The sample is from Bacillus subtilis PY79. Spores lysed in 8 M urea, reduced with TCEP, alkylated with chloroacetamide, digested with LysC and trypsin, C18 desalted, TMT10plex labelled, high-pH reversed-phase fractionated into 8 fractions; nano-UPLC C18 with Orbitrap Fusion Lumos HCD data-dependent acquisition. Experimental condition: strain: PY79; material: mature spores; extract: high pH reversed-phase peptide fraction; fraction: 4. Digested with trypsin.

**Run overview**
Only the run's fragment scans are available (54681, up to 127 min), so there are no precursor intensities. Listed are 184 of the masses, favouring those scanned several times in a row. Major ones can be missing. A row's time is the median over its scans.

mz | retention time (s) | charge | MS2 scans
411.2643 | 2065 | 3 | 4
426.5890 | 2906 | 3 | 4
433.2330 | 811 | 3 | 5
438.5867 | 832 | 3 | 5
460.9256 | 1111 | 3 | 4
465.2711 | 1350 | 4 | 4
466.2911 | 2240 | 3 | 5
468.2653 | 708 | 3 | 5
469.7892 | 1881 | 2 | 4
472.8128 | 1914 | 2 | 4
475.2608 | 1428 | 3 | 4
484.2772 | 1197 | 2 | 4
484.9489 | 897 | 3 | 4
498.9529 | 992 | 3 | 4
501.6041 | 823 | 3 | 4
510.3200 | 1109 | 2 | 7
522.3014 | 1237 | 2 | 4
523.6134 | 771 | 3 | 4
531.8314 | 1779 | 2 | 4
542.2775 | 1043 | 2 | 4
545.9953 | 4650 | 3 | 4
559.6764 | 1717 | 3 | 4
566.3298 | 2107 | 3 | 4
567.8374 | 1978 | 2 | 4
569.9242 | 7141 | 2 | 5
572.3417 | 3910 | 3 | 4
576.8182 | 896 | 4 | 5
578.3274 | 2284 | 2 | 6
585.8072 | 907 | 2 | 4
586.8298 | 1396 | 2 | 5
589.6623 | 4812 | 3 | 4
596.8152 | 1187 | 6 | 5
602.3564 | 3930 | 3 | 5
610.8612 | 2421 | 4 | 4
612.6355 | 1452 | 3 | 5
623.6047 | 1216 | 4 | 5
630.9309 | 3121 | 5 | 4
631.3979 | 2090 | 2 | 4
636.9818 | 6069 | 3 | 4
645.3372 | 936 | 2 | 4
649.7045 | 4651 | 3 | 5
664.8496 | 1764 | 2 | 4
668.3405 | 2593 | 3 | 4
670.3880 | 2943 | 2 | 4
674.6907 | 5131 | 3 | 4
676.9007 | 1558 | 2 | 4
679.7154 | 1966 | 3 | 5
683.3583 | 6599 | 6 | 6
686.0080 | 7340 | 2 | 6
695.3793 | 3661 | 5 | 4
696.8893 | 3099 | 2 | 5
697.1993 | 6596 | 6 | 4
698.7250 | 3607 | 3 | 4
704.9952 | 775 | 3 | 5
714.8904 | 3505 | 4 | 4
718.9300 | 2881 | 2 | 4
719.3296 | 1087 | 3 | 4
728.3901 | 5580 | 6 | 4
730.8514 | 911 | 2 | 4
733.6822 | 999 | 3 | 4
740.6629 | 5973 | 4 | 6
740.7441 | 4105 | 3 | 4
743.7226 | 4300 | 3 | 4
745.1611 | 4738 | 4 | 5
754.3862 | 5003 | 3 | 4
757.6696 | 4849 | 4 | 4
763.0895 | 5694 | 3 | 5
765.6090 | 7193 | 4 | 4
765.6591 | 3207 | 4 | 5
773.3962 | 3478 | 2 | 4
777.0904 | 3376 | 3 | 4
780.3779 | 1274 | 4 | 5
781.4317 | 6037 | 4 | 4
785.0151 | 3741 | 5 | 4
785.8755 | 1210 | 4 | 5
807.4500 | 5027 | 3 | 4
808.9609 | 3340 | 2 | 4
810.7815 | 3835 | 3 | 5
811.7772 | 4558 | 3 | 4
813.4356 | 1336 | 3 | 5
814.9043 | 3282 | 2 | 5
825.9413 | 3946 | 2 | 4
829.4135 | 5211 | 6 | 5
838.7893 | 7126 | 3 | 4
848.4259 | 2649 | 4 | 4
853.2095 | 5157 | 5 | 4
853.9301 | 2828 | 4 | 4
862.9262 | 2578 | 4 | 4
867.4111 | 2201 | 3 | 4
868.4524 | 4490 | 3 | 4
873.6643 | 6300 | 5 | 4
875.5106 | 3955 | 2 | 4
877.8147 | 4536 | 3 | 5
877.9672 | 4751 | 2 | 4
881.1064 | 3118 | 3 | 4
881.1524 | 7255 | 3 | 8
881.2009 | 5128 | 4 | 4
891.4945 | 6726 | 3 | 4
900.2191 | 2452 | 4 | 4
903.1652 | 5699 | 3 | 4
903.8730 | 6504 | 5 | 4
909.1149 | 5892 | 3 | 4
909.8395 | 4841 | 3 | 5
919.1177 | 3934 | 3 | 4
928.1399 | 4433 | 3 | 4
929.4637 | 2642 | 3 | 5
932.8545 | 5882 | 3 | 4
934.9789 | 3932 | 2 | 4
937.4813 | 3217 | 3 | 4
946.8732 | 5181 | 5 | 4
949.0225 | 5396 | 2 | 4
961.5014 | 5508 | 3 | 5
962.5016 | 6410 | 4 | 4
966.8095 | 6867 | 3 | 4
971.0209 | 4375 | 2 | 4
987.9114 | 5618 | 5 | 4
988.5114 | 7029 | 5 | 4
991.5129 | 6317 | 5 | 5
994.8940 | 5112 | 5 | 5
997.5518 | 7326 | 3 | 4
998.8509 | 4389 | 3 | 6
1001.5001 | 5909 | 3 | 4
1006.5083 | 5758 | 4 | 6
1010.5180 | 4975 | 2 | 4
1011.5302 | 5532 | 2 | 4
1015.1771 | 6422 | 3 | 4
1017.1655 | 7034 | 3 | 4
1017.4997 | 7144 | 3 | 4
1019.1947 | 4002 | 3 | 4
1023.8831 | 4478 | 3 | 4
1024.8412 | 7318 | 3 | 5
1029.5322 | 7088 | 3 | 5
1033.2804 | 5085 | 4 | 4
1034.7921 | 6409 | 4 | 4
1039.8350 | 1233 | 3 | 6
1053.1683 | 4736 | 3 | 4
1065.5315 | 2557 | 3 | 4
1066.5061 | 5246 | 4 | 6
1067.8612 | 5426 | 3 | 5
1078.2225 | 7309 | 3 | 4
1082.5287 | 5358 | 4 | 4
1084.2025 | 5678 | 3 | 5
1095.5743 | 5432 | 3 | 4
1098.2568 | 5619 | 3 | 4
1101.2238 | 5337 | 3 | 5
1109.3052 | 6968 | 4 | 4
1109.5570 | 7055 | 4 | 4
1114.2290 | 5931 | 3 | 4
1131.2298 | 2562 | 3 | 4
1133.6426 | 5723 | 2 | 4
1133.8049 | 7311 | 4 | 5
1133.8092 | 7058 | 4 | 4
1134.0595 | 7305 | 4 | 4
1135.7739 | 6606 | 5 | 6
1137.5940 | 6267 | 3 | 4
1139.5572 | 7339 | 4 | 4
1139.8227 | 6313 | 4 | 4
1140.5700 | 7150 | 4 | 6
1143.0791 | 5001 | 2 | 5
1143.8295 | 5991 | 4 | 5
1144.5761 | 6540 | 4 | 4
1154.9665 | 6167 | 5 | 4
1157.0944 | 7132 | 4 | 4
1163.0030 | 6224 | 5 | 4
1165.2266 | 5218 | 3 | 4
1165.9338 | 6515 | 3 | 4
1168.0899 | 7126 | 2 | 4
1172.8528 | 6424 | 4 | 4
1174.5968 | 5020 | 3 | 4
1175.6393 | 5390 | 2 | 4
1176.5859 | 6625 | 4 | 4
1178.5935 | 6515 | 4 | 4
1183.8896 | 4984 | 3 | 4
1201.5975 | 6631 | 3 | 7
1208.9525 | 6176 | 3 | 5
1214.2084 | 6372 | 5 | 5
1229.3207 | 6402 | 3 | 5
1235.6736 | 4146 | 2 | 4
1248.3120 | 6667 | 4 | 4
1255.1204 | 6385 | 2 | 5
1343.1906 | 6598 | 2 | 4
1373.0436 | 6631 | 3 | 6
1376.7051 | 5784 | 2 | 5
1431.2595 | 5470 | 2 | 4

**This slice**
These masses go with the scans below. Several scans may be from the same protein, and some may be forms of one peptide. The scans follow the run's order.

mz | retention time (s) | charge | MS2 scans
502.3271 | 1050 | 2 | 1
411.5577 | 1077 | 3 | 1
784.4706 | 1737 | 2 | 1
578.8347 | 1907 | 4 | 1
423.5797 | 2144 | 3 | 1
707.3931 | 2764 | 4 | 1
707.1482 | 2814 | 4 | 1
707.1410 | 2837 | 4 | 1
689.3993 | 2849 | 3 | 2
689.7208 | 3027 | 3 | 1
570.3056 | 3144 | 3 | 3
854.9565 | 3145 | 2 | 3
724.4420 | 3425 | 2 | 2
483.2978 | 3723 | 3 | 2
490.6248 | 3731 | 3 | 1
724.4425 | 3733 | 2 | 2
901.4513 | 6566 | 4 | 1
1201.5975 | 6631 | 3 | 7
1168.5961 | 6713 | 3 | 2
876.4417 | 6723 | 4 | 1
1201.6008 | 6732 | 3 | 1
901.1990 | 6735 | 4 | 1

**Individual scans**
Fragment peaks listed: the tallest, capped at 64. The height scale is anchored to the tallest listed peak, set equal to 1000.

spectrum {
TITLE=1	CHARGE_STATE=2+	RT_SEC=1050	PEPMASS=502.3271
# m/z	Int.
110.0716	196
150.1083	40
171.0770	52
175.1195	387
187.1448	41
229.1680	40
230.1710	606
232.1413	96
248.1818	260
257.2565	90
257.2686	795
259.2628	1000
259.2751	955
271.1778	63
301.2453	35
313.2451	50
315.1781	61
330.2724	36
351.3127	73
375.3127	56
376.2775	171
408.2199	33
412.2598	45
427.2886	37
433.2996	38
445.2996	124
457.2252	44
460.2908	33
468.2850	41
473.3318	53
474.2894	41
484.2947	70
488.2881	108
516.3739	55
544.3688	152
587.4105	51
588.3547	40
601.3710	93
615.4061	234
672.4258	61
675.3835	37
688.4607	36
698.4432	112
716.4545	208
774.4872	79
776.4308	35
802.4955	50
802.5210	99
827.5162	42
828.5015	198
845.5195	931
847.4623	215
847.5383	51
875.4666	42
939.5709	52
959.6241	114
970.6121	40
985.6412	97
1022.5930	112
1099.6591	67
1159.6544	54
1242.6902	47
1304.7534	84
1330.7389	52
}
ID: K(tmt)SVATIR
Reliability: 60%
Source protein: Transketolase (tkt, P45694), if the peptide is right
Interpreted peaks: 175.1195 (y1), 230.1710 (cleaved tag), 271.1778 (y2-NH3), 330.2724 (a1), 427.2886 (b2-H2O), 445.2996 (b2), 460.2908 (y4), 516.3739 (a3), 544.3688 (b3), 587.4105 (a4), 615.4061 (b4), 688.4607 (a5), 698.4432 (b5-H2O), 716.4545 (b5)

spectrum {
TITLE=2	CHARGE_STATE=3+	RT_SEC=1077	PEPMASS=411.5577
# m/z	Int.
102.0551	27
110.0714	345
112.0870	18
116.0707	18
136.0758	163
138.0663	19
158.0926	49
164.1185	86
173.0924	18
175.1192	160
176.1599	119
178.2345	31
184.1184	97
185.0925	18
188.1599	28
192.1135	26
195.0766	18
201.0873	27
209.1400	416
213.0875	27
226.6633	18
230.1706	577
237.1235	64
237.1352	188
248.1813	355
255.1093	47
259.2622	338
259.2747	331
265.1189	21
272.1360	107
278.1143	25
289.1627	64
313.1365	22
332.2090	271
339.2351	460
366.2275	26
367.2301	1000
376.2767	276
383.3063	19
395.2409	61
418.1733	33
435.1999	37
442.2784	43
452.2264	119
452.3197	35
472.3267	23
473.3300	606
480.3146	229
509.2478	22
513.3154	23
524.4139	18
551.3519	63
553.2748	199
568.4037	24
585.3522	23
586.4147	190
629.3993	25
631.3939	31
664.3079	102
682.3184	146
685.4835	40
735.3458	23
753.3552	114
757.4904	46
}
ID: (tmt)-HLAETYNR
Reliability: 99%
Source protein: Transketolase (tkt, P45694)
Interpreted peaks: 102.0551 (immonium E), 110.0714 (immonium H), 112.0870 (immonium R-NH3), 136.0758 (immonium Y), 158.0926 (y1-NH3), 173.0924 (int(AE-CO)), 175.1192 (y1), 184.1184 (b1++), 201.0873 (int(AE)), 230.1706 (cleaved tag), 237.1235 (int(TY-CO)), 265.1189 (int(TY)), 272.1360 (y2-NH3), 278.1143 (int(YN)), 289.1627 (y2), 339.2351 (a1), 367.2301 (b1), 435.1999 (y3-NH3), 452.2264 (y3), 452.3197 (a2), 480.3146 (b2), 551.3519 (b3), 553.2748 (y4), 664.3079 (y5-H2O), 682.3184 (y5), 735.3458 (y6-H2O), 753.3552 (y6)

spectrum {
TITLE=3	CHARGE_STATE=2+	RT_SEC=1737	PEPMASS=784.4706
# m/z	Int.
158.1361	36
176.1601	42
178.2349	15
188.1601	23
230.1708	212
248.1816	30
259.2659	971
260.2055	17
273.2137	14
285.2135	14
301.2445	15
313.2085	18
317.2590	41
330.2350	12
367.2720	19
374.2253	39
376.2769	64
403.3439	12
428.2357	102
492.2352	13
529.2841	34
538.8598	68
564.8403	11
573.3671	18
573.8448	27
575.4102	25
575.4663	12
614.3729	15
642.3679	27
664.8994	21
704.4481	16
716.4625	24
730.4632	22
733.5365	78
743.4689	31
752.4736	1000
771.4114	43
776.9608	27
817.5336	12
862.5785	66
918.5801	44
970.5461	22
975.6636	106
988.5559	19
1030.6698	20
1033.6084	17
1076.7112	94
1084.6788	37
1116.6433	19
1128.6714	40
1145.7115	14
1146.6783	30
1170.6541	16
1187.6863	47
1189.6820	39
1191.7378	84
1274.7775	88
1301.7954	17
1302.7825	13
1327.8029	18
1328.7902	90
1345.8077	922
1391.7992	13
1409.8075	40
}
ID: (tmt)-M(ox)DTIEK(tmt)K(tmt)
Reliability: 90%
Source protein: Transketolase (tkt, P45694)
Interpreted peaks: 230.1708 (cleaved tag), 376.2769 (y1), 428.2357 (b2-CH4SO), 492.2352 (b2), 529.2841 (b3-CH4SO), 538.8598 (y5++), 642.3679 (b4-CH4SO), 733.5365 (y2), 752.4736 (p-CH4SO++), 771.4114 (b5-CH4SO), 862.5785 (y3), 975.6636 (y4), 1076.7112 (y5), 1128.6714 (b6-CH4SO), 1191.7378 (y6)

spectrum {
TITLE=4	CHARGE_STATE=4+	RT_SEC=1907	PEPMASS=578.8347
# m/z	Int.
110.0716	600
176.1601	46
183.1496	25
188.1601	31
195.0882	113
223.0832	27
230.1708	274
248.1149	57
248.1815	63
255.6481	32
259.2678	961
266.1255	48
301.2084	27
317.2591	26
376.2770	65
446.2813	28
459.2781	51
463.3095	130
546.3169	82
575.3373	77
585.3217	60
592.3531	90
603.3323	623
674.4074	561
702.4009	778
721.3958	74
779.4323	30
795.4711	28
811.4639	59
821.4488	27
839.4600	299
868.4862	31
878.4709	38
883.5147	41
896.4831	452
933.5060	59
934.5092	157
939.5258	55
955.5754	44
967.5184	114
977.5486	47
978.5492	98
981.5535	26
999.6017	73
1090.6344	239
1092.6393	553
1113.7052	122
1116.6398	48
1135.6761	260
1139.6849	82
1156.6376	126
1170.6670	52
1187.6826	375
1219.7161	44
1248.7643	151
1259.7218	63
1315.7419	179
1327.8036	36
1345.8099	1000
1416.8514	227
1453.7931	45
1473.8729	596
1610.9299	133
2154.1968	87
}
ID: (tmt)-AGTSGVHGAPLGK(tmt)EESK(tmt)
Reliability: 99%
Source protein: Transketolase (tkt, P45694)
Interpreted peaks: 110.0716 (immonium H), 195.0882 (int(HG)), 230.1708 (cleaved tag), 266.1255 (int(HGA)), 301.2084 (b1), 376.2770 (y1), 446.2813 (y2-NH3), 459.2781 (b3), 463.3095 (y2), 575.3373 (a5), 585.3217 (b5-H2O), 592.3531 (y3), 603.3323 (b5), 674.4074 (a6), 702.4009 (b6), 721.3958 (y4), 811.4639 (a7), 821.4488 (b7-H2O), 839.4600 (b7), 868.4862 (a8), 878.4709 (b8-H2O), 883.5147 (int(PLGK(tmt)EE)), 896.4831 (b8), 939.5258 (a9), 967.5184 (b9), 1135.6761 (y6), 1248.7643 (y7), 1327.8036 (y8-H2O), 1345.8099 (y8), 1416.8514 (y9), 1473.8729 (y10), 1610.9299 (y11)

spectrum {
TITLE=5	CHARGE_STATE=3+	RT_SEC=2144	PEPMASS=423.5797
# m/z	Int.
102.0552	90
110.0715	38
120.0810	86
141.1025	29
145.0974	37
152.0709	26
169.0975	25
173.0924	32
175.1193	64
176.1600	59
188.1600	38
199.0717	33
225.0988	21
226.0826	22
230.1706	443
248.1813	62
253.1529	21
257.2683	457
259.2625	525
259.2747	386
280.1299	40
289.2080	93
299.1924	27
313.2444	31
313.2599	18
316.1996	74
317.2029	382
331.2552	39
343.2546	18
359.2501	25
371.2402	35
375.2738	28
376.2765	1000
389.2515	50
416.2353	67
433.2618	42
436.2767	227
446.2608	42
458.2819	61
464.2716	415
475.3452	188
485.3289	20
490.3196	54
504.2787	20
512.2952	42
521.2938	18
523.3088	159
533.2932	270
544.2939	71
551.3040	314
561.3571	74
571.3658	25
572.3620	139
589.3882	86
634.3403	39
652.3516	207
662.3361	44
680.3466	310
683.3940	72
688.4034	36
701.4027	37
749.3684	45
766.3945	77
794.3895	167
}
ID: (tmt)-SFSENVK(tmt)
Reliability: 99%
Source protein: Transketolase (tkt, P45694)
Interpreted peaks: 102.0552 (immonium E), 120.0810 (immonium F), 230.1706 (cleaved tag), 289.2080 (a1), 317.2029 (b1), 359.2501 (y1-NH3), 376.2765 (y1), 436.2767 (a2), 446.2608 (b2-H2O), 464.2716 (b2), 475.3452 (y2), 523.3088 (a3), 533.2932 (b3-H2O), 551.3040 (b3), 572.3620 (y3-NH3), 589.3882 (y3), 652.3516 (a4), 662.3361 (b4-H2O), 680.3466 (b4), 701.4027 (y4-NH3), 766.3945 (a5), 794.3895 (b5)

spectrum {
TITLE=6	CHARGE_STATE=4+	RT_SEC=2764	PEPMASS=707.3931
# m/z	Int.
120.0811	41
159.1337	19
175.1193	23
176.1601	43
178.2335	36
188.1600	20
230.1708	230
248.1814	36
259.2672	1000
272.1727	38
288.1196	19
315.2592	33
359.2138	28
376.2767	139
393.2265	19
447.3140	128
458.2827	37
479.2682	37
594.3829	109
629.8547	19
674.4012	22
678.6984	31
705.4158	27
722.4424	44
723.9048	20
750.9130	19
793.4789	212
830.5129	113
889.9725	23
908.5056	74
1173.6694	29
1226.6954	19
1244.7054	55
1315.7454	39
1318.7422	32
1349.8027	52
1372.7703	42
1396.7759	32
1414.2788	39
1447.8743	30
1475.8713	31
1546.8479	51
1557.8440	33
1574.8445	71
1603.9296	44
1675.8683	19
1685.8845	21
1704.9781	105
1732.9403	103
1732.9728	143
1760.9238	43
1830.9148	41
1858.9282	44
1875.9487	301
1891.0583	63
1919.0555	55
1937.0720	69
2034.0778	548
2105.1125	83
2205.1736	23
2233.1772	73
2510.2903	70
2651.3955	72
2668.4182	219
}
ID: (tmt)-ESGEK(tmt)K(tmt)EQEWN(deam)AQFAK(tmt)
Reliability: 98%
Source protein: Transketolase (tkt, P45694)
Interpreted peaks: 120.0811 (immonium F), 230.1708 (cleaved tag), 359.2138 (b1), 376.2767 (y1), 447.3140 (y2), 594.3829 (y3), 678.6984 (b11+++), 705.4158 (y4-NH3), 722.4424 (y4), 793.4789 (y5), 908.5056 (y6), 1447.8743 (a7), 1475.8713 (b7), 1603.9296 (b8), 1704.9781 (a9), 1732.9728 (b9), 1891.0583 (a10), 1919.0555 (b10), 2034.0778 (b11), 2105.1125 (b12), 2205.1736 (a13), 2233.1772 (b13)

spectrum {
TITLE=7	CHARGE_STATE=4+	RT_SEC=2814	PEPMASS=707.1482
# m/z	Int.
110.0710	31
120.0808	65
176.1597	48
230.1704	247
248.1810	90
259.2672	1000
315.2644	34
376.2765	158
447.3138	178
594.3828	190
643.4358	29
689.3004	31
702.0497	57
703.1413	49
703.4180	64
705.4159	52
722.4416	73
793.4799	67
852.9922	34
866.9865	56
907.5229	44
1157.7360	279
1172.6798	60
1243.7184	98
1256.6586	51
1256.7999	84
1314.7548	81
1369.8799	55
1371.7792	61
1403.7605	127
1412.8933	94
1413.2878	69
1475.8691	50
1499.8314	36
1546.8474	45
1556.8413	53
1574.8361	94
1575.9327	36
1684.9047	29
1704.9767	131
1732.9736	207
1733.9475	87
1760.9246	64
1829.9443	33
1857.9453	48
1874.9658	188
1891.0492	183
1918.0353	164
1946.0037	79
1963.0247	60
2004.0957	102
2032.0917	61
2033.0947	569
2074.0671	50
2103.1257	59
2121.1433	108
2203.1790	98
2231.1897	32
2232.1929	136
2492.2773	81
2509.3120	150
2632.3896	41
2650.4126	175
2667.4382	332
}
Against scan 6, this peptide measures about 0.98 Da lighter. Recurring here: scan 6's b7, b9, y1, y2, y3, y4 and y5. Shifted by that mass: scan 6's b11 to 2033.0947, b13 to 2232.1929, y6 to 907.5229.
ID: (tmt)-ESGEK(tmt)K(tmt)EQEWNAQFAK(tmt)
Reliability: 99%
Source protein: Transketolase (tkt, P45694)
Interpreted peaks: 120.0808 (immonium F), 230.1704 (cleaved tag), 376.2765 (y1), 447.3138 (y2), 594.3828 (y3), 702.0497 (b12+++), 705.4159 (y4-NH3), 722.4416 (y4), 793.4799 (y5), 866.9865 (b9++), 907.5229 (y6), 1413.2878 (p++), 1475.8691 (b7), 1704.9767 (a9), 1732.9736 (b9), 2033.0947 (b11), 2232.1929 (b13)

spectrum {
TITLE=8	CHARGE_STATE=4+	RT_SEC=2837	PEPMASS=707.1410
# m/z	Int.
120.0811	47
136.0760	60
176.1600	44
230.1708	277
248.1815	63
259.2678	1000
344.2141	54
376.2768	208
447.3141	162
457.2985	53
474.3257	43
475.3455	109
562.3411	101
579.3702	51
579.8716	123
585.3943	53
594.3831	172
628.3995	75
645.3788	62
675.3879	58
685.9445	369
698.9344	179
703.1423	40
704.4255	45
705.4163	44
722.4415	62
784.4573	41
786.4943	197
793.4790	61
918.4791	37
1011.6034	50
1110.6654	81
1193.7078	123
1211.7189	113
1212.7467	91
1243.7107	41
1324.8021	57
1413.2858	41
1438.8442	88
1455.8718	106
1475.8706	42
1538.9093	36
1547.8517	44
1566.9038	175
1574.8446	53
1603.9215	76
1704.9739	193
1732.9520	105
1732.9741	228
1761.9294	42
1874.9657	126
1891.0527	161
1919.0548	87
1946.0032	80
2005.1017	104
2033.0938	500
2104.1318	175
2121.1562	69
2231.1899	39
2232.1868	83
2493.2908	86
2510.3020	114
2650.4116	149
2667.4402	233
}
Same precursor as scan 7 and at about the same time. Shared peaks include scan 7's b9, b11, b13, y1, y2, y3, y4 and y5.
ID: (tmt)-ESGEK(tmt)K(tmt)EQEWNAQFAK(tmt)
Reliability: 90%
Source protein: Transketolase (tkt, P45694)
Interpreted peaks: 120.0811 (immonium F), 230.1708 (cleaved tag), 376.2768 (y1), 447.3141 (y2), 594.3831 (y3), 705.4163 (y4-NH3), 722.4415 (y4), 793.4790 (y5), 1413.2858 (p++), 1475.8706 (b7), 1603.9215 (b8), 1704.9739 (a9), 1732.9741 (b9), 1891.0527 (a10), 1919.0548 (b10), 2005.1017 (a11), 2033.0938 (b11), 2104.1318 (b12), 2232.1868 (b13)

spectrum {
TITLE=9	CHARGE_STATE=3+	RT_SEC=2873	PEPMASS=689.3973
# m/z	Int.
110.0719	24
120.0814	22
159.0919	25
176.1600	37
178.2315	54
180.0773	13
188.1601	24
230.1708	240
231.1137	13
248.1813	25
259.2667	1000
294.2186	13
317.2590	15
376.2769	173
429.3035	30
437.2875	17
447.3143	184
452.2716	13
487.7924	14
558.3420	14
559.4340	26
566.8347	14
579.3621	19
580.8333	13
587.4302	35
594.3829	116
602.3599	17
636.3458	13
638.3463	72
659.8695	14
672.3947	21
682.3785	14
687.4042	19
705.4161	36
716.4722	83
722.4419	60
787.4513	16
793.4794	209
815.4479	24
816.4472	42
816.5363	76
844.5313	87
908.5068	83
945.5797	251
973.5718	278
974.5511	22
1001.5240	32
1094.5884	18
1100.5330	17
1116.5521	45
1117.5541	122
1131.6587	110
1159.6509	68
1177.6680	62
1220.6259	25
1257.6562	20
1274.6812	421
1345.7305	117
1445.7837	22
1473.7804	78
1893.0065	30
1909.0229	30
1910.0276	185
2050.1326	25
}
Compared with scan 8, this peptide measures about 759.36 Da lighter. Recurring here: scan 8's y1, y2, y3, y4 and y5.
ID: (tmt)-K(tmt)EQEWNAQFAK(tmt)
Reliability: 90%
Source protein: Transketolase (tkt, P45694)
Interpreted peaks: 120.0814 (immonium F), 159.0919 (immonium W), 230.1708 (cleaved tag), 294.2186 (b1++), 376.2769 (y1), 429.3035 (y2-H2O), 447.3143 (y2), 559.4340 (a1), 587.4302 (b1), 594.3829 (y3), 705.4161 (y4-NH3), 716.4722 (b2), 722.4419 (y4), 793.4794 (y5), 816.5363 (a3), 844.5313 (b3), 945.5797 (a4), 973.5718 (b4), 1131.6587 (a5), 1159.6509 (b5)

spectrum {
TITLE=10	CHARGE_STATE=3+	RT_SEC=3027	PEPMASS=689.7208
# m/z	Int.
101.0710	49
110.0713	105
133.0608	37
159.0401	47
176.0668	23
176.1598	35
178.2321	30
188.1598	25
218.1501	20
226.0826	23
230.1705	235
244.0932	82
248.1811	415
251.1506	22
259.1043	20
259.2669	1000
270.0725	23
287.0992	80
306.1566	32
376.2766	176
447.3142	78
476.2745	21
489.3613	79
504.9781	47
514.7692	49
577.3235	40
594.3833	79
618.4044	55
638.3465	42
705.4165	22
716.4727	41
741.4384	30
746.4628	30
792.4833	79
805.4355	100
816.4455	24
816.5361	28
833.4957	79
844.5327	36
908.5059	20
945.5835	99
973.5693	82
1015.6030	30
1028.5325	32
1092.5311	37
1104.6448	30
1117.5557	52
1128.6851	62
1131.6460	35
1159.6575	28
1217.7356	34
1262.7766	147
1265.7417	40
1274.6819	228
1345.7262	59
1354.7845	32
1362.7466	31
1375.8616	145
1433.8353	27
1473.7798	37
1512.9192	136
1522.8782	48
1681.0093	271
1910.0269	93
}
Relative to scan 9, this peptide measures about 0.97 Da heavier. Recurring here: scan 9's b2, b3, b4, b5, y1, y2 and y3.
ID: (tmt)-K(tmt)EQEWN(deam)AQFAK(tmt)
Reliability: 99%
Source protein: Transketolase (tkt, P45694)
Interpreted peaks: 101.0710 (immonium Q), 230.1705 (cleaved tag), 376.2766 (y1), 447.3142 (y2), 594.3833 (y3), 705.4165 (y4-NH3), 716.4727 (b2), 816.5361 (a3), 844.5327 (b3), 908.5059 (y6), 945.5835 (a4), 973.5693 (b4), 1159.6575 (b5), 1274.6819 (b6), 1345.7262 (b7), 1473.7798 (b8)

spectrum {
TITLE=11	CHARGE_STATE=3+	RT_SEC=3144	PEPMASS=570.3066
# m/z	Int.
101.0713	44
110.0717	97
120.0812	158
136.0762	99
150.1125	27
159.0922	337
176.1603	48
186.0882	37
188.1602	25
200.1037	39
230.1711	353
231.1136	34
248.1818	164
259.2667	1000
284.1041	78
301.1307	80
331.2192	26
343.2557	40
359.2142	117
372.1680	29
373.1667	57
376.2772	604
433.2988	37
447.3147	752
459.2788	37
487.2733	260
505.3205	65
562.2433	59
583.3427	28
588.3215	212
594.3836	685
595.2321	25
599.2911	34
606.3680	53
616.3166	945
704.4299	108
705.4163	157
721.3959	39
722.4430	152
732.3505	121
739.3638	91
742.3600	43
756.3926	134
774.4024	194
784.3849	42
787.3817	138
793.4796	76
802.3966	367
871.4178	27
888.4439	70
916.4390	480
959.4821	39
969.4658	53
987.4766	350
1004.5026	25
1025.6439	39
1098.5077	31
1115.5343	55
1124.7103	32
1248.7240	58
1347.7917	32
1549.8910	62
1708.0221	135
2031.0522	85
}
Relative to scan 9, this peptide measures about 357.27 Da lighter. Shared peaks include scan 9's y1, y2, y3, y4 and y5. Shifted by that mass: scan 9's b5 to 802.3966 (b4 here).
ID: (tmt)-EQEWNAQFAK(tmt)
Reliability: 99%
Source protein: Transketolase (tkt, P45694)
Interpreted peaks: 101.0713 (immonium Q), 120.0812 (immonium F), 159.0922 (immonium W), 186.0882 (int(NA)), 200.1037 (int(AQ)), 230.1711 (cleaved tag), 301.1307 (int(WN)), 331.2192 (a1), 359.2142 (b1), 372.1680 (int(WNA)), 376.2772 (y1), 447.3147 (y2), 459.2788 (a2), 487.2733 (b2), 588.3215 (a3), 594.3836 (y3), 599.2911 (b3-NH3), 616.3166 (b3), 704.4299 (y4-H2O), 705.4163 (y4-NH3), 722.4430 (y4), 774.4024 (a4), 784.3849 (b4-H2O), 793.4796 (y5), 802.3966 (b4), 888.4439 (a5), 916.4390 (b5), 959.4821 (a6), 969.4658 (b6-H2O), 987.4766 (b6), 1098.5077 (b7-NH3), 1115.5343 (b7)

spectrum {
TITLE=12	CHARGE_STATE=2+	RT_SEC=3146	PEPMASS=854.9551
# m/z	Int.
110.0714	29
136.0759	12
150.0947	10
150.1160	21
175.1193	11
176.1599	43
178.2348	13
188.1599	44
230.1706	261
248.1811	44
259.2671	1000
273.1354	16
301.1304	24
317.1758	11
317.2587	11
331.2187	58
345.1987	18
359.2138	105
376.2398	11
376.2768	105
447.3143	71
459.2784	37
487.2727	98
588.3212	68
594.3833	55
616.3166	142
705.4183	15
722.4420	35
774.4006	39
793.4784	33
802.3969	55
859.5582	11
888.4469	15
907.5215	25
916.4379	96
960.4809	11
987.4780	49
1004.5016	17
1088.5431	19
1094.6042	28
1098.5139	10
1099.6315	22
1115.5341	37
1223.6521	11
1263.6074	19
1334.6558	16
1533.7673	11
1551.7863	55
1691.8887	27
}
The same neutral mass as scan 11, at another charge and at about the same time. Shared peaks include that scan's b5, b6, b7, y1, y2, y3, y4 and y5.
ID: (tmt)-EQEWNAQFAK(tmt)
Reliability: 99%
Source protein: Transketolase (tkt, P45694)
Interpreted peaks: 230.1706 (cleaved tag), 331.2187 (a1), 359.2138 (b1), 376.2768 (y1), 447.3143 (y2), 459.2784 (a2), 487.2727 (b2), 588.3212 (a3), 594.3833 (y3), 616.3166 (b3), 705.4183 (y4-NH3), 722.4420 (y4), 774.4006 (a4), 793.4784 (y5), 802.3969 (b4), 888.4469 (a5), 907.5215 (y6), 916.4379 (b5), 987.4780 (b6), 1098.5139 (b7-NH3), 1115.5341 (b7)

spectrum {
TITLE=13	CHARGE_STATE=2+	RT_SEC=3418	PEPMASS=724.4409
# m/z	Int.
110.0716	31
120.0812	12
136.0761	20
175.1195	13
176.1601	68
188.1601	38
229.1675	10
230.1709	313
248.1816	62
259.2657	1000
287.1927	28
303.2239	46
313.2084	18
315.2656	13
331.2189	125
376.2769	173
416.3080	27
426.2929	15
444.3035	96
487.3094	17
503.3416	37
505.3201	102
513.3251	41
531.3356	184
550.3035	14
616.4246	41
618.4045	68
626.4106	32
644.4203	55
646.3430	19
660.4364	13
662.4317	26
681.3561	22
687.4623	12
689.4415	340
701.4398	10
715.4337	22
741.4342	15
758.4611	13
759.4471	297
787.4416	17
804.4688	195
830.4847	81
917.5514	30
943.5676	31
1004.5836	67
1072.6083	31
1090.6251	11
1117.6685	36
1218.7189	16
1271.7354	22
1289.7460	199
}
ID: (tmt)-TLSIDAIEK(tmt)
Reliability: 99%
Source protein: Transketolase (tkt, P45694)
Interpreted peaks: 230.1709 (cleaved tag), 303.2239 (a1), 331.2189 (b1), 376.2769 (y1), 416.3080 (a2), 426.2929 (b2-H2O), 444.3035 (b2), 487.3094 (y2-H2O), 503.3416 (a3), 505.3201 (y2), 513.3251 (b3-H2O), 531.3356 (b3), 616.4246 (a4), 618.4045 (y3), 626.4106 (b4-H2O), 644.4203 (b4), 689.4415 (y4), 715.4337 (p-H2O++), 741.4342 (b5-H2O), 759.4471 (b5), 787.4416 (y5-NH3), 804.4688 (y5), 830.4847 (b6), 917.5514 (y6), 943.5676 (b7), 1004.5836 (y7), 1072.6083 (b8), 1117.6685 (y8)

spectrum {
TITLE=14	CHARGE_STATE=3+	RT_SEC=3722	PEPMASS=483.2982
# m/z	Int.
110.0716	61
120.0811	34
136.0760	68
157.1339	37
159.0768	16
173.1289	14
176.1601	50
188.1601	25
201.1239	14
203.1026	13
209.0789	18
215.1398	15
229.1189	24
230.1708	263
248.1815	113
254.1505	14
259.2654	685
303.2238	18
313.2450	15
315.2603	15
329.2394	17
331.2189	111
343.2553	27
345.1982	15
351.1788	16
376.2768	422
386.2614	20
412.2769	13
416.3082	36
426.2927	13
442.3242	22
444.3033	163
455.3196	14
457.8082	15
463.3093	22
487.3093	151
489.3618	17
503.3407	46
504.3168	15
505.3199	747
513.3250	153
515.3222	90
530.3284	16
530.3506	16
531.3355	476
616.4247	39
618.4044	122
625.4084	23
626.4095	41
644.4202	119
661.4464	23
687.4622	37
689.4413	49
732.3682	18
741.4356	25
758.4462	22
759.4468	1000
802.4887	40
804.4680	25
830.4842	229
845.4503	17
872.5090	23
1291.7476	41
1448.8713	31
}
The same neutral mass as scan 13, in a different charge state, but 5 min later. Shared peaks include that scan's b4, b5, b6, y1, y2, y3, y4 and y5.
ID: (tmt)-TLSIDAIEK(tmt)
Reliability: 99%
Source protein: Transketolase (tkt, P45694)
Interpreted peaks: 173.1289 (int(LS-CO)), 201.1239 (int(LS)), 229.1189 (int(ID)), 230.1708 (cleaved tag), 303.2238 (a1), 331.2189 (b1), 376.2768 (y1), 416.3082 (a2), 426.2927 (b2-H2O), 444.3033 (b2), 487.3093 (y2-H2O), 503.3407 (a3), 505.3199 (y2), 513.3250 (b3-H2O), 531.3355 (b3), 616.4247 (a4), 618.4044 (y3), 626.4095 (b4-H2O), 644.4202 (b4), 689.4413 (y4), 741.4356 (b5-H2O), 759.4468 (b5), 802.4887 (a6), 804.4680 (y5), 830.4842 (b6)

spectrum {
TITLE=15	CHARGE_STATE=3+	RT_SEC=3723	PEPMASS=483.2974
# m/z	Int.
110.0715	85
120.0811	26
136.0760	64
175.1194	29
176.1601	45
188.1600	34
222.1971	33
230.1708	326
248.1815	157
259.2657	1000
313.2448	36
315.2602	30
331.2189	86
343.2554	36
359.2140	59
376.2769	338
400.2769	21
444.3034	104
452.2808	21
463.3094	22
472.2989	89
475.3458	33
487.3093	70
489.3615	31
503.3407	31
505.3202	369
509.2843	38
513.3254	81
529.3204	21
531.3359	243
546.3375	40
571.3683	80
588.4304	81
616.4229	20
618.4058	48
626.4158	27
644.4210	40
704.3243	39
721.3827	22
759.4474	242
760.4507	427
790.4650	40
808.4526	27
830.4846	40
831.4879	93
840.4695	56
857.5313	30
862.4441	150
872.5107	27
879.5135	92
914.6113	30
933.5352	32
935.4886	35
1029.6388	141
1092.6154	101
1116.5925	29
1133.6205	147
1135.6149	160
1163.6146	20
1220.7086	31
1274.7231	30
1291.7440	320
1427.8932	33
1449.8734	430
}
Same precursor as scan 14 and at about the same time. Shared peaks include scan 14's b2, b3, b4, b5, b6, y1, y2 and y3.
ID: (tmt)-TLSIDAIEK(tmt)
Reliability: 99%
Source protein: Transketolase (tkt, P45694)
Interpreted peaks: 230.1708 (cleaved tag), 331.2189 (b1), 376.2769 (y1), 444.3034 (b2), 487.3093 (y2-H2O), 503.3407 (a3), 505.3202 (y2), 513.3254 (b3-H2O), 531.3359 (b3), 616.4229 (a4), 618.4058 (y3), 626.4158 (b4-H2O), 644.4210 (b4), 759.4474 (b5), 830.4846 (b6)

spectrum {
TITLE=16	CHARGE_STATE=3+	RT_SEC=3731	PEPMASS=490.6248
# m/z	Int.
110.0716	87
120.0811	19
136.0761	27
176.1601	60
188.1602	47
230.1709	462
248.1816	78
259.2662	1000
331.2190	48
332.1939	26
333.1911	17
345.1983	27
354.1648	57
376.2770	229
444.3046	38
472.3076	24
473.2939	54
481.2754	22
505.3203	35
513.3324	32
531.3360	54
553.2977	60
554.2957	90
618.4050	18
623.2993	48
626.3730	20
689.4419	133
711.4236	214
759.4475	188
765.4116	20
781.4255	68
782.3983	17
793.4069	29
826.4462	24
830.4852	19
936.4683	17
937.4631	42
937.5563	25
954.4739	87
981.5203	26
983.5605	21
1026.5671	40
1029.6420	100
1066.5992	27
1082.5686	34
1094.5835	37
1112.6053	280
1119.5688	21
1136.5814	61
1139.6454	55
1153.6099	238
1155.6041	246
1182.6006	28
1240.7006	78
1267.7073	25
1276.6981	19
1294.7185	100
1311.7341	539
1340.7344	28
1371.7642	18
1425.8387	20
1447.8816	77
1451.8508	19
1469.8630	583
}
ID: (tmt)-TLSIDAIEK(tmt), carrying a sodium ion in place of a proton (+21.982 Da) at an undetermined site
Reliability: 40%
Source protein: Transketolase (tkt, P45694), if the peptide is right
Interpreted peaks: 230.1709 (cleaved tag), 331.2190 (b1), 376.2770 (y1), 444.3046 (b2), 505.3203 (y2), 531.3360 (b3), 618.4050 (y3), 689.4419 (y4), 781.4255 (b5), 826.4462 (y5), 1026.5671 (y7), 1139.6454 (y8), 1469.8630 (p)

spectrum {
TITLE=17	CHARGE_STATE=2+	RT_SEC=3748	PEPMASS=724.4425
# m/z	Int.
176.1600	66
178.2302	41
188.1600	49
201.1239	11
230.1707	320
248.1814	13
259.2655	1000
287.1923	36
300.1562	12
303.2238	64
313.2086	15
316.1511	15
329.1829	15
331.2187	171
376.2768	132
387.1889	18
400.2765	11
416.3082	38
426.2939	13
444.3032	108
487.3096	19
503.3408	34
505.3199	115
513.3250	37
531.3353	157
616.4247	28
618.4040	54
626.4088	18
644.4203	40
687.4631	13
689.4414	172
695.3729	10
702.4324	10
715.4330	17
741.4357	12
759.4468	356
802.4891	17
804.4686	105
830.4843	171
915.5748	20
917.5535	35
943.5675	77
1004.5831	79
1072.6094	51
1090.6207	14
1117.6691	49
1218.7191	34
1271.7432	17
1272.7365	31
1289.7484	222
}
The same neutral mass as scan 15, in a different charge state and at about the same time. Recurring here: scan 15's b2, b3, b4, b5, b6, y1, y2 and y3.
ID: (tmt)-TLSIDAIEK(tmt)
Reliability: 99%
Source protein: Transketolase (tkt, P45694)
Interpreted peaks: 201.1239 (int(LS)), 230.1707 (cleaved tag), 300.1562 (int(IDA)), 303.2238 (a1), 316.1511 (int(SID)), 331.2187 (b1), 376.2768 (y1), 387.1889 (int(SIDA)), 416.3082 (a2), 426.2939 (b2-H2O), 444.3032 (b2), 487.3096 (y2-H2O), 503.3408 (a3), 505.3199 (y2), 513.3250 (b3-H2O), 531.3353 (b3), 616.4247 (a4), 618.4040 (y3), 626.4088 (b4-H2O), 644.4203 (b4), 689.4414 (y4), 715.4330 (p-H2O++), 741.4357 (b5-H2O), 759.4468 (b5), 802.4891 (a6), 804.4686 (y5), 830.4843 (b6), 915.5748 (a7), 917.5535 (y6), 943.5675 (b7), 1004.5831 (y7), 1072.6094 (b8), 1117.6691 (y8)

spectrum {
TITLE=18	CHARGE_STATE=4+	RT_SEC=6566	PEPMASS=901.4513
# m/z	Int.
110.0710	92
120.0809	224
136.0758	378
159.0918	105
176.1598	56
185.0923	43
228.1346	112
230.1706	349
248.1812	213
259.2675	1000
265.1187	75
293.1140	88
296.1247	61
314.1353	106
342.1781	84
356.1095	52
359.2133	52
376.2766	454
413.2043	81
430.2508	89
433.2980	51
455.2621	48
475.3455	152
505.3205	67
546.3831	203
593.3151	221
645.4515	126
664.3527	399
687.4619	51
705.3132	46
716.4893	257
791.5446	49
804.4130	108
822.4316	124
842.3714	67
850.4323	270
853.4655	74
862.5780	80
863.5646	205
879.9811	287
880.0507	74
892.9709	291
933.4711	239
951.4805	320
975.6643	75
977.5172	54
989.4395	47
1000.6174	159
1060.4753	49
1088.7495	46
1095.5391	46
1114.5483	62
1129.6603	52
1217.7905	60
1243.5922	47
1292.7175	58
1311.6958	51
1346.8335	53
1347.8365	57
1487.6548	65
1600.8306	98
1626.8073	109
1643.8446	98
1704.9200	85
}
ID: (tmt)-EAYAWTYEEDFYVPSEVYEHFAVAVK(tmt) picked at isotope +2
Reliability: 99%
Source protein: Transketolase (tkt, P45694)
Interpreted peaks: 110.0710 (immonium H), 120.0809 (immonium F), 136.0758 (immonium Y), 159.0918 (immonium W), 185.0923 (int(PS)), 230.1706 (cleaved tag), 265.1187 (int(TY)), 293.1140 (int(YE)), 296.1247 (int(PSE-H2O)), 314.1353 (int(PSE)), 359.2133 (b1), 376.2766 (y1), 413.2043 (int(VPSE)), 430.2508 (b2), 475.3455 (y2), 546.3831 (y3), 593.3151 (b3), 645.4515 (y4), 664.3527 (b4), 705.3132 (int(PSEVYE)), 716.4893 (y5), 822.4316 (a5), 850.4323 (b5), 863.5646 (y6), 933.4711 (b6-H2O), 951.4805 (b6), 1000.6174 (y7), 1114.5483 (b7), 1129.6603 (y8), 1243.5922 (b8), 1292.7175 (y9), 1487.6548 (b10), 1704.9200 (y13)

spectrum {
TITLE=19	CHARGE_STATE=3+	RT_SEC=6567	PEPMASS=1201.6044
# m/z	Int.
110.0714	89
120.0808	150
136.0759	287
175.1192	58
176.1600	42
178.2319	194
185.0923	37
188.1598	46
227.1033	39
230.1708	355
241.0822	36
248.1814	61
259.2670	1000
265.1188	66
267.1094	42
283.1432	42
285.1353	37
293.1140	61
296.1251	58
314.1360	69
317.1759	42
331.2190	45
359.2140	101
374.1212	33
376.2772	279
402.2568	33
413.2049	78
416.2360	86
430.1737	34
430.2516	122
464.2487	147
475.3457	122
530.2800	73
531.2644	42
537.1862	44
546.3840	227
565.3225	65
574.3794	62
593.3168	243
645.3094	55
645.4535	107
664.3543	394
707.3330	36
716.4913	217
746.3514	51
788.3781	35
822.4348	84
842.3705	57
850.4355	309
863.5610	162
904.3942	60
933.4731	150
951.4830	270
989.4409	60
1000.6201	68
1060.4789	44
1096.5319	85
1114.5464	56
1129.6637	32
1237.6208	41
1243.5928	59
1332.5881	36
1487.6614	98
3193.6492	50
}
ID: (tmt)-EAYAWTYEEDFYVPSEVYEHFAVAVK(tmt) picked at isotope +2
Reliability: 90%
Source protein: Transketolase (tkt, P45694)
Interpreted peaks: 110.0714 (immonium H), 120.0808 (immonium F), 136.0759 (immonium Y), 185.0923 (int(PS)), 230.1708 (cleaved tag), 265.1188 (int(TY)), 267.1094 (int(EH)), 285.1353 (int(HF)), 293.1140 (int(YE)), 296.1251 (int(PSE-H2O)), 314.1360 (int(PSE)), 331.2190 (a1), 359.2140 (b1), 374.1212 (int(EED)), 376.2772 (y1), 402.2568 (a2), 413.2049 (int(VPSE)), 430.1737 (int(YEH)), 430.2516 (b2), 475.3457 (y2), 537.1862 (int(YEED)), 546.3840 (y3), 565.3225 (a3), 593.3168 (b3), 645.4535 (y4), 664.3543 (b4), 716.4913 (y5), 822.4348 (a5), 850.4355 (b5), 863.5610 (y6), 933.4731 (b6-H2O), 951.4830 (b6), 1000.6201 (y7), 1096.5319 (b7-H2O), 1114.5464 (b7), 1129.6637 (y8), 1243.5928 (b8), 1487.6614 (b10)

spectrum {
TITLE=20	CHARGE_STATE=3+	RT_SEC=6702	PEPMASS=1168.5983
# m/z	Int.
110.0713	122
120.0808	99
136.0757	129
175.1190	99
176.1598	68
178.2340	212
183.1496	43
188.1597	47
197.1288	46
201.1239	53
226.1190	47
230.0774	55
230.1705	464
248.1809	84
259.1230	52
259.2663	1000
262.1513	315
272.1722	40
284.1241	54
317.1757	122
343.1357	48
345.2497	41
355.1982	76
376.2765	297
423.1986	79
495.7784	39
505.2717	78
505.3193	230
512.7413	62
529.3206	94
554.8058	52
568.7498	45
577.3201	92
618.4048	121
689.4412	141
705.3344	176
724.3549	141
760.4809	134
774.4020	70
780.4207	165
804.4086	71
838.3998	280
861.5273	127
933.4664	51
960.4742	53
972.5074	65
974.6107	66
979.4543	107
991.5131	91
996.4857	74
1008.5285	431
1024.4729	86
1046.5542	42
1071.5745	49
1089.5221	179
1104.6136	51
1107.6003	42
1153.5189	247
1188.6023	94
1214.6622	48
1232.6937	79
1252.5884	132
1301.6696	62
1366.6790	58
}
ID: (tmt)-FEAM(ox)NWEVLYVEDGNNIEELTAAIEK(tmt) picked at isotope +2
Reliability: 90%
Alternative assignments: (tmt)-FEAM(ox)NWEVLYVEDGN(deam)NIEELTAAIEK(tmt) picked at isotope +1 (prob. 5%)
A deamidated peptide is hard to tell from a heavier isotope of the unmodified one.
Source protein: Transketolase (tkt, P45694)
Interpreted peaks, assuming the first: 120.0808 (immonium F), 136.0757 (immonium Y), 230.1705 (cleaved tag), 376.2765 (y1), 505.3193 (y2), 577.3201 (b3), 618.4048 (y3), 689.4412 (y4), 724.3549 (b4), 760.4809 (y5), 774.4020 (b5-CH4SO), 838.3998 (b5), 861.5273 (y6), 960.4742 (b6-CH4SO), 974.6107 (y7), 996.4857 (a6), 1024.4729 (b6), 1089.5221 (b7-CH4SO), 1153.5189 (b7), 1232.6937 (y9), 1252.5884 (b8), 1301.6696 (b9-CH4SO)

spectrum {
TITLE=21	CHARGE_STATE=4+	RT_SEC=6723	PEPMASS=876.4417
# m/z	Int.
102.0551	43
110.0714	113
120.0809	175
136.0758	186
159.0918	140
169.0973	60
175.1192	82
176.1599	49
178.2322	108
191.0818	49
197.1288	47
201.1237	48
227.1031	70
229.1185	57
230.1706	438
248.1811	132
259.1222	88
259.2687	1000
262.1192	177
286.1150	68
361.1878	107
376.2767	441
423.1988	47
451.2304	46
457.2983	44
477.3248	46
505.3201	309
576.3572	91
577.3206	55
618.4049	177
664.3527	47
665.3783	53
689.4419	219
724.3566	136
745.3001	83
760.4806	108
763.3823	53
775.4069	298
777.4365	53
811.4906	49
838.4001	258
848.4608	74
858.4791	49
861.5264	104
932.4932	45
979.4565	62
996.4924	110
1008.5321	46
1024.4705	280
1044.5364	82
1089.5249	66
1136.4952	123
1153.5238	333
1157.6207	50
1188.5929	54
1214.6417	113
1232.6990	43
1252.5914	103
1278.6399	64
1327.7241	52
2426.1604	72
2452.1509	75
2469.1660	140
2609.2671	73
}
ID: (tmt)-FEAM(ox)NWEVLYVEDGNNIEELTAAIEK(tmt) picked at isotope +1
Reliability: 65%
Alternative assignments: (tmt)-FEAM(ox)NWEVLYVEDGN(deam)NIEELTAAIEK(tmt) (prob. 20%); (tmt)-FEAM(ox)NWEVLYVEDGNN(deam)IEELTAAIEK(tmt) (prob. 15%)
A deamidated peptide is hard to tell from a heavier isotope of the unmodified one.
Source protein: Transketolase (tkt, P45694)
Interpreted peaks, assuming the first: 102.0551 (immonium E), 120.0809 (immonium F), 136.0758 (immonium Y), 159.0918 (immonium W), 230.1706 (cleaved tag), 286.1150 (int(GNN)), 376.2767 (y1), 505.3201 (y2), 577.3206 (b3), 618.4049 (y3), 689.4419 (y4), 724.3566 (b4), 760.4806 (y5), 838.4001 (b5), 861.5264 (y6), 1024.4705 (b6), 1089.5249 (b7-CH4SO), 1136.4952 (b7-NH3), 1153.5238 (b7), 1188.5929 (b8-CH4SO), 1232.6990 (y9), 1252.5914 (b8)

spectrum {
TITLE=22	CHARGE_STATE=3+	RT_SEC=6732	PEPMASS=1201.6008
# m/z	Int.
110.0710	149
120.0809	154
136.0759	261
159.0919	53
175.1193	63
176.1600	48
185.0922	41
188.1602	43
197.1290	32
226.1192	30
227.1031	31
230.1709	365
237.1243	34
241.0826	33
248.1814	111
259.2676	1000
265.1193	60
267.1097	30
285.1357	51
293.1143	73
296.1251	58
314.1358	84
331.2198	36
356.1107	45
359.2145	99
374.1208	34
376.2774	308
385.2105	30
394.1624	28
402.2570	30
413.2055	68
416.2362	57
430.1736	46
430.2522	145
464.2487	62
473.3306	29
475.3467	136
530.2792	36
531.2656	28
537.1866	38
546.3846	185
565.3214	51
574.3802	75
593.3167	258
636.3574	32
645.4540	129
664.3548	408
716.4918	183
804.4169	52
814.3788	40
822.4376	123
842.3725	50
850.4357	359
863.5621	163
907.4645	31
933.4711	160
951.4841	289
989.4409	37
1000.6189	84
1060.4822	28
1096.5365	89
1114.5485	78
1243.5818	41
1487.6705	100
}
ID: (tmt)-EAYAWTYEEDFYVPSEVYEHFAVAVK(tmt) picked at isotope +2
Reliability: 99%
Source protein: Transketolase (tkt, P45694)
Interpreted peaks: 110.0710 (immonium H), 120.0809 (immonium F), 136.0759 (immonium Y), 159.0919 (immonium W), 185.0922 (int(PS)), 197.1290 (int(VP)), 230.1709 (cleaved tag), 237.1243 (int(TY-CO)), 265.1193 (int(TY)), 267.1097 (int(EH)), 285.1357 (int(HF)), 293.1143 (int(YE)), 296.1251 (int(PSE-H2O)), 314.1358 (int(PSE)), 331.2198 (a1), 356.1107 (int(EED-H2O)), 359.2145 (b1), 374.1208 (int(EED)), 376.2774 (y1), 394.1624 (int(TYE)), 402.2570 (a2), 413.2055 (int(VPSE)), 430.1736 (int(YEH)), 430.2522 (b2), 475.3467 (y2), 537.1866 (int(YEED)), 546.3846 (y3), 565.3214 (a3), 593.3167 (b3), 636.3574 (a4), 645.4540 (y4), 664.3548 (b4), 716.4918 (y5), 822.4376 (a5), 850.4357 (b5), 863.5621 (y6), 933.4711 (b6-H2O), 951.4841 (b6), 1000.6189 (y7), 1096.5365 (b7-H2O), 1114.5485 (b7), 1243.5818 (b8), 1487.6705 (b10)

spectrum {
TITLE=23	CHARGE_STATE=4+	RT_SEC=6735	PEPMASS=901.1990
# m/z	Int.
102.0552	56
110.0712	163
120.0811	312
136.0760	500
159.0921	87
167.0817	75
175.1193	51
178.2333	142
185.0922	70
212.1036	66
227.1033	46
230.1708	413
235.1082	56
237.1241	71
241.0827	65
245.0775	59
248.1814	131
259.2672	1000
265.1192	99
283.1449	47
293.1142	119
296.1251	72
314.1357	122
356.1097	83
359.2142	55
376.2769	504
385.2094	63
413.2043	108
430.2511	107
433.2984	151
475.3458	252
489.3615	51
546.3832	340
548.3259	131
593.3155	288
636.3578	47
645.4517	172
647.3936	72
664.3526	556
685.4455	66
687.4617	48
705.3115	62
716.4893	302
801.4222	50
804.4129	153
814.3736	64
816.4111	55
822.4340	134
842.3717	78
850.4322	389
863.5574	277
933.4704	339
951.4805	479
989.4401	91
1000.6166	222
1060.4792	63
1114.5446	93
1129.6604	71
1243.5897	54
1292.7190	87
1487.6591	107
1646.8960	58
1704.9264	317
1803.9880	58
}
ID: (tmt)-EAYAWTYEEDFYVPSEVYEHFAVAVK(tmt) picked at isotope +1
Reliability: 99%
Source protein: Transketolase (tkt, P45694)
Interpreted peaks: 102.0552 (immonium E), 110.0712 (immonium H), 120.0811 (immonium F), 136.0760 (immonium Y), 159.0921 (immonium W), 167.0817 (int(PS-H2O)), 185.0922 (int(PS)), 230.1708 (cleaved tag), 235.1082 (int(AY)), 237.1241 (int(TY-CO)), 245.0775 (int(ED)), 265.1192 (int(TY)), 293.1142 (int(YE)), 296.1251 (int(PSE-H2O)), 314.1357 (int(PSE)), 359.2142 (b1), 376.2769 (y1), 413.2043 (int(VPSE)), 430.2511 (b2), 475.3458 (y2), 546.3832 (y3), 593.3155 (b3), 636.3578 (a4), 645.4517 (y4), 664.3526 (b4), 705.3115 (int(PSEVYE)), 716.4893 (y5), 822.4340 (a5), 850.4322 (b5), 863.5574 (y6), 933.4704 (b6-H2O), 951.4805 (b6), 1000.6166 (y7), 1114.5446 (b7), 1129.6604 (y8), 1243.5897 (b8), 1292.7190 (y9), 1487.6591 (b10), 1704.9264 (y13), 1803.9880 (y14)

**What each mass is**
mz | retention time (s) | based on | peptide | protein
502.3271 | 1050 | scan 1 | K(tmt)SVATIR (uncertain) | tkt, if the peptide is right
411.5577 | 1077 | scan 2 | (tmt)-HLAETYNR | tkt
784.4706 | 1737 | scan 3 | (tmt)-M(ox)DTIEK(tmt)K(tmt) | tkt
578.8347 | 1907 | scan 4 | (tmt)-AGTSGVHGAPLGK(tmt)EESK(tmt) | tkt
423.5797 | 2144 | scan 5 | (tmt)-SFSENVK(tmt) | tkt
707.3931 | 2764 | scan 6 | (tmt)-ESGEK(tmt)K(tmt)EQEWN(deam)AQFAK(tmt) | tkt
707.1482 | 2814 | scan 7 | (tmt)-ESGEK(tmt)K(tmt)EQEWNAQFAK(tmt) | tkt
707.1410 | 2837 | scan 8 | (tmt)-ESGEK(tmt)K(tmt)EQEWNAQFAK(tmt) | tkt
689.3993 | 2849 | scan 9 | (tmt)-K(tmt)EQEWNAQFAK(tmt) | tkt
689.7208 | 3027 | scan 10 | (tmt)-K(tmt)EQEWN(deam)AQFAK(tmt) | tkt
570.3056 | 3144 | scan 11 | (tmt)-EQEWNAQFAK(tmt) | tkt
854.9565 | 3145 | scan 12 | (tmt)-EQEWNAQFAK(tmt) | tkt
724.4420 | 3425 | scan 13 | (tmt)-TLSIDAIEK(tmt) | tkt
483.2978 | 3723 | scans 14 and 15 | (tmt)-TLSIDAIEK(tmt) | tkt
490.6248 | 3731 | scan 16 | (tmt)-TLSIDAIEK(tmt) plus a sodium ion in place of a proton (+21.982 Da), site not determined (only a guess) | tkt, if the peptide is right
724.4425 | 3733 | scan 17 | (tmt)-TLSIDAIEK(tmt) | tkt
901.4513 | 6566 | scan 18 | (tmt)-EAYAWTYEEDFYVPSEVYEHFAVAVK(tmt) picked at isotope +2 | tkt
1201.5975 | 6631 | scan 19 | (tmt)-EAYAWTYEEDFYVPSEVYEHFAVAVK(tmt) picked at isotope +2 | tkt
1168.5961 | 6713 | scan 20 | (tmt)-FEAM(ox)NWEVLYVEDGNNIEELTAAIEK(tmt) picked at isotope +2 | tkt
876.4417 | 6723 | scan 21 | (tmt)-FEAM(ox)NWEVLYVEDGNNIEELTAAIEK(tmt) picked at isotope +1 (uncertain) | tkt
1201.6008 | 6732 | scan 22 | (tmt)-EAYAWTYEEDFYVPSEVYEHFAVAVK(tmt) picked at isotope +2 | tkt
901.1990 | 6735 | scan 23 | (tmt)-EAYAWTYEEDFYVPSEVYEHFAVAVK(tmt) picked at isotope +1 | tkt

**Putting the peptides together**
- Scans 2, 3, 4, 5, 6, 7, 8, 9, 10, 11, 12, 13, 14, 15, 17, 18, 19, 20, 21, 22 and 23: 10 peptides of Transketolase (tkt, P45694). These scans cover residues 1-7, 14-22, 133-140, 197-203, 206-231, 256-272 and 276-317 of its 667 residues. Scans 1 and 16 may belong here too.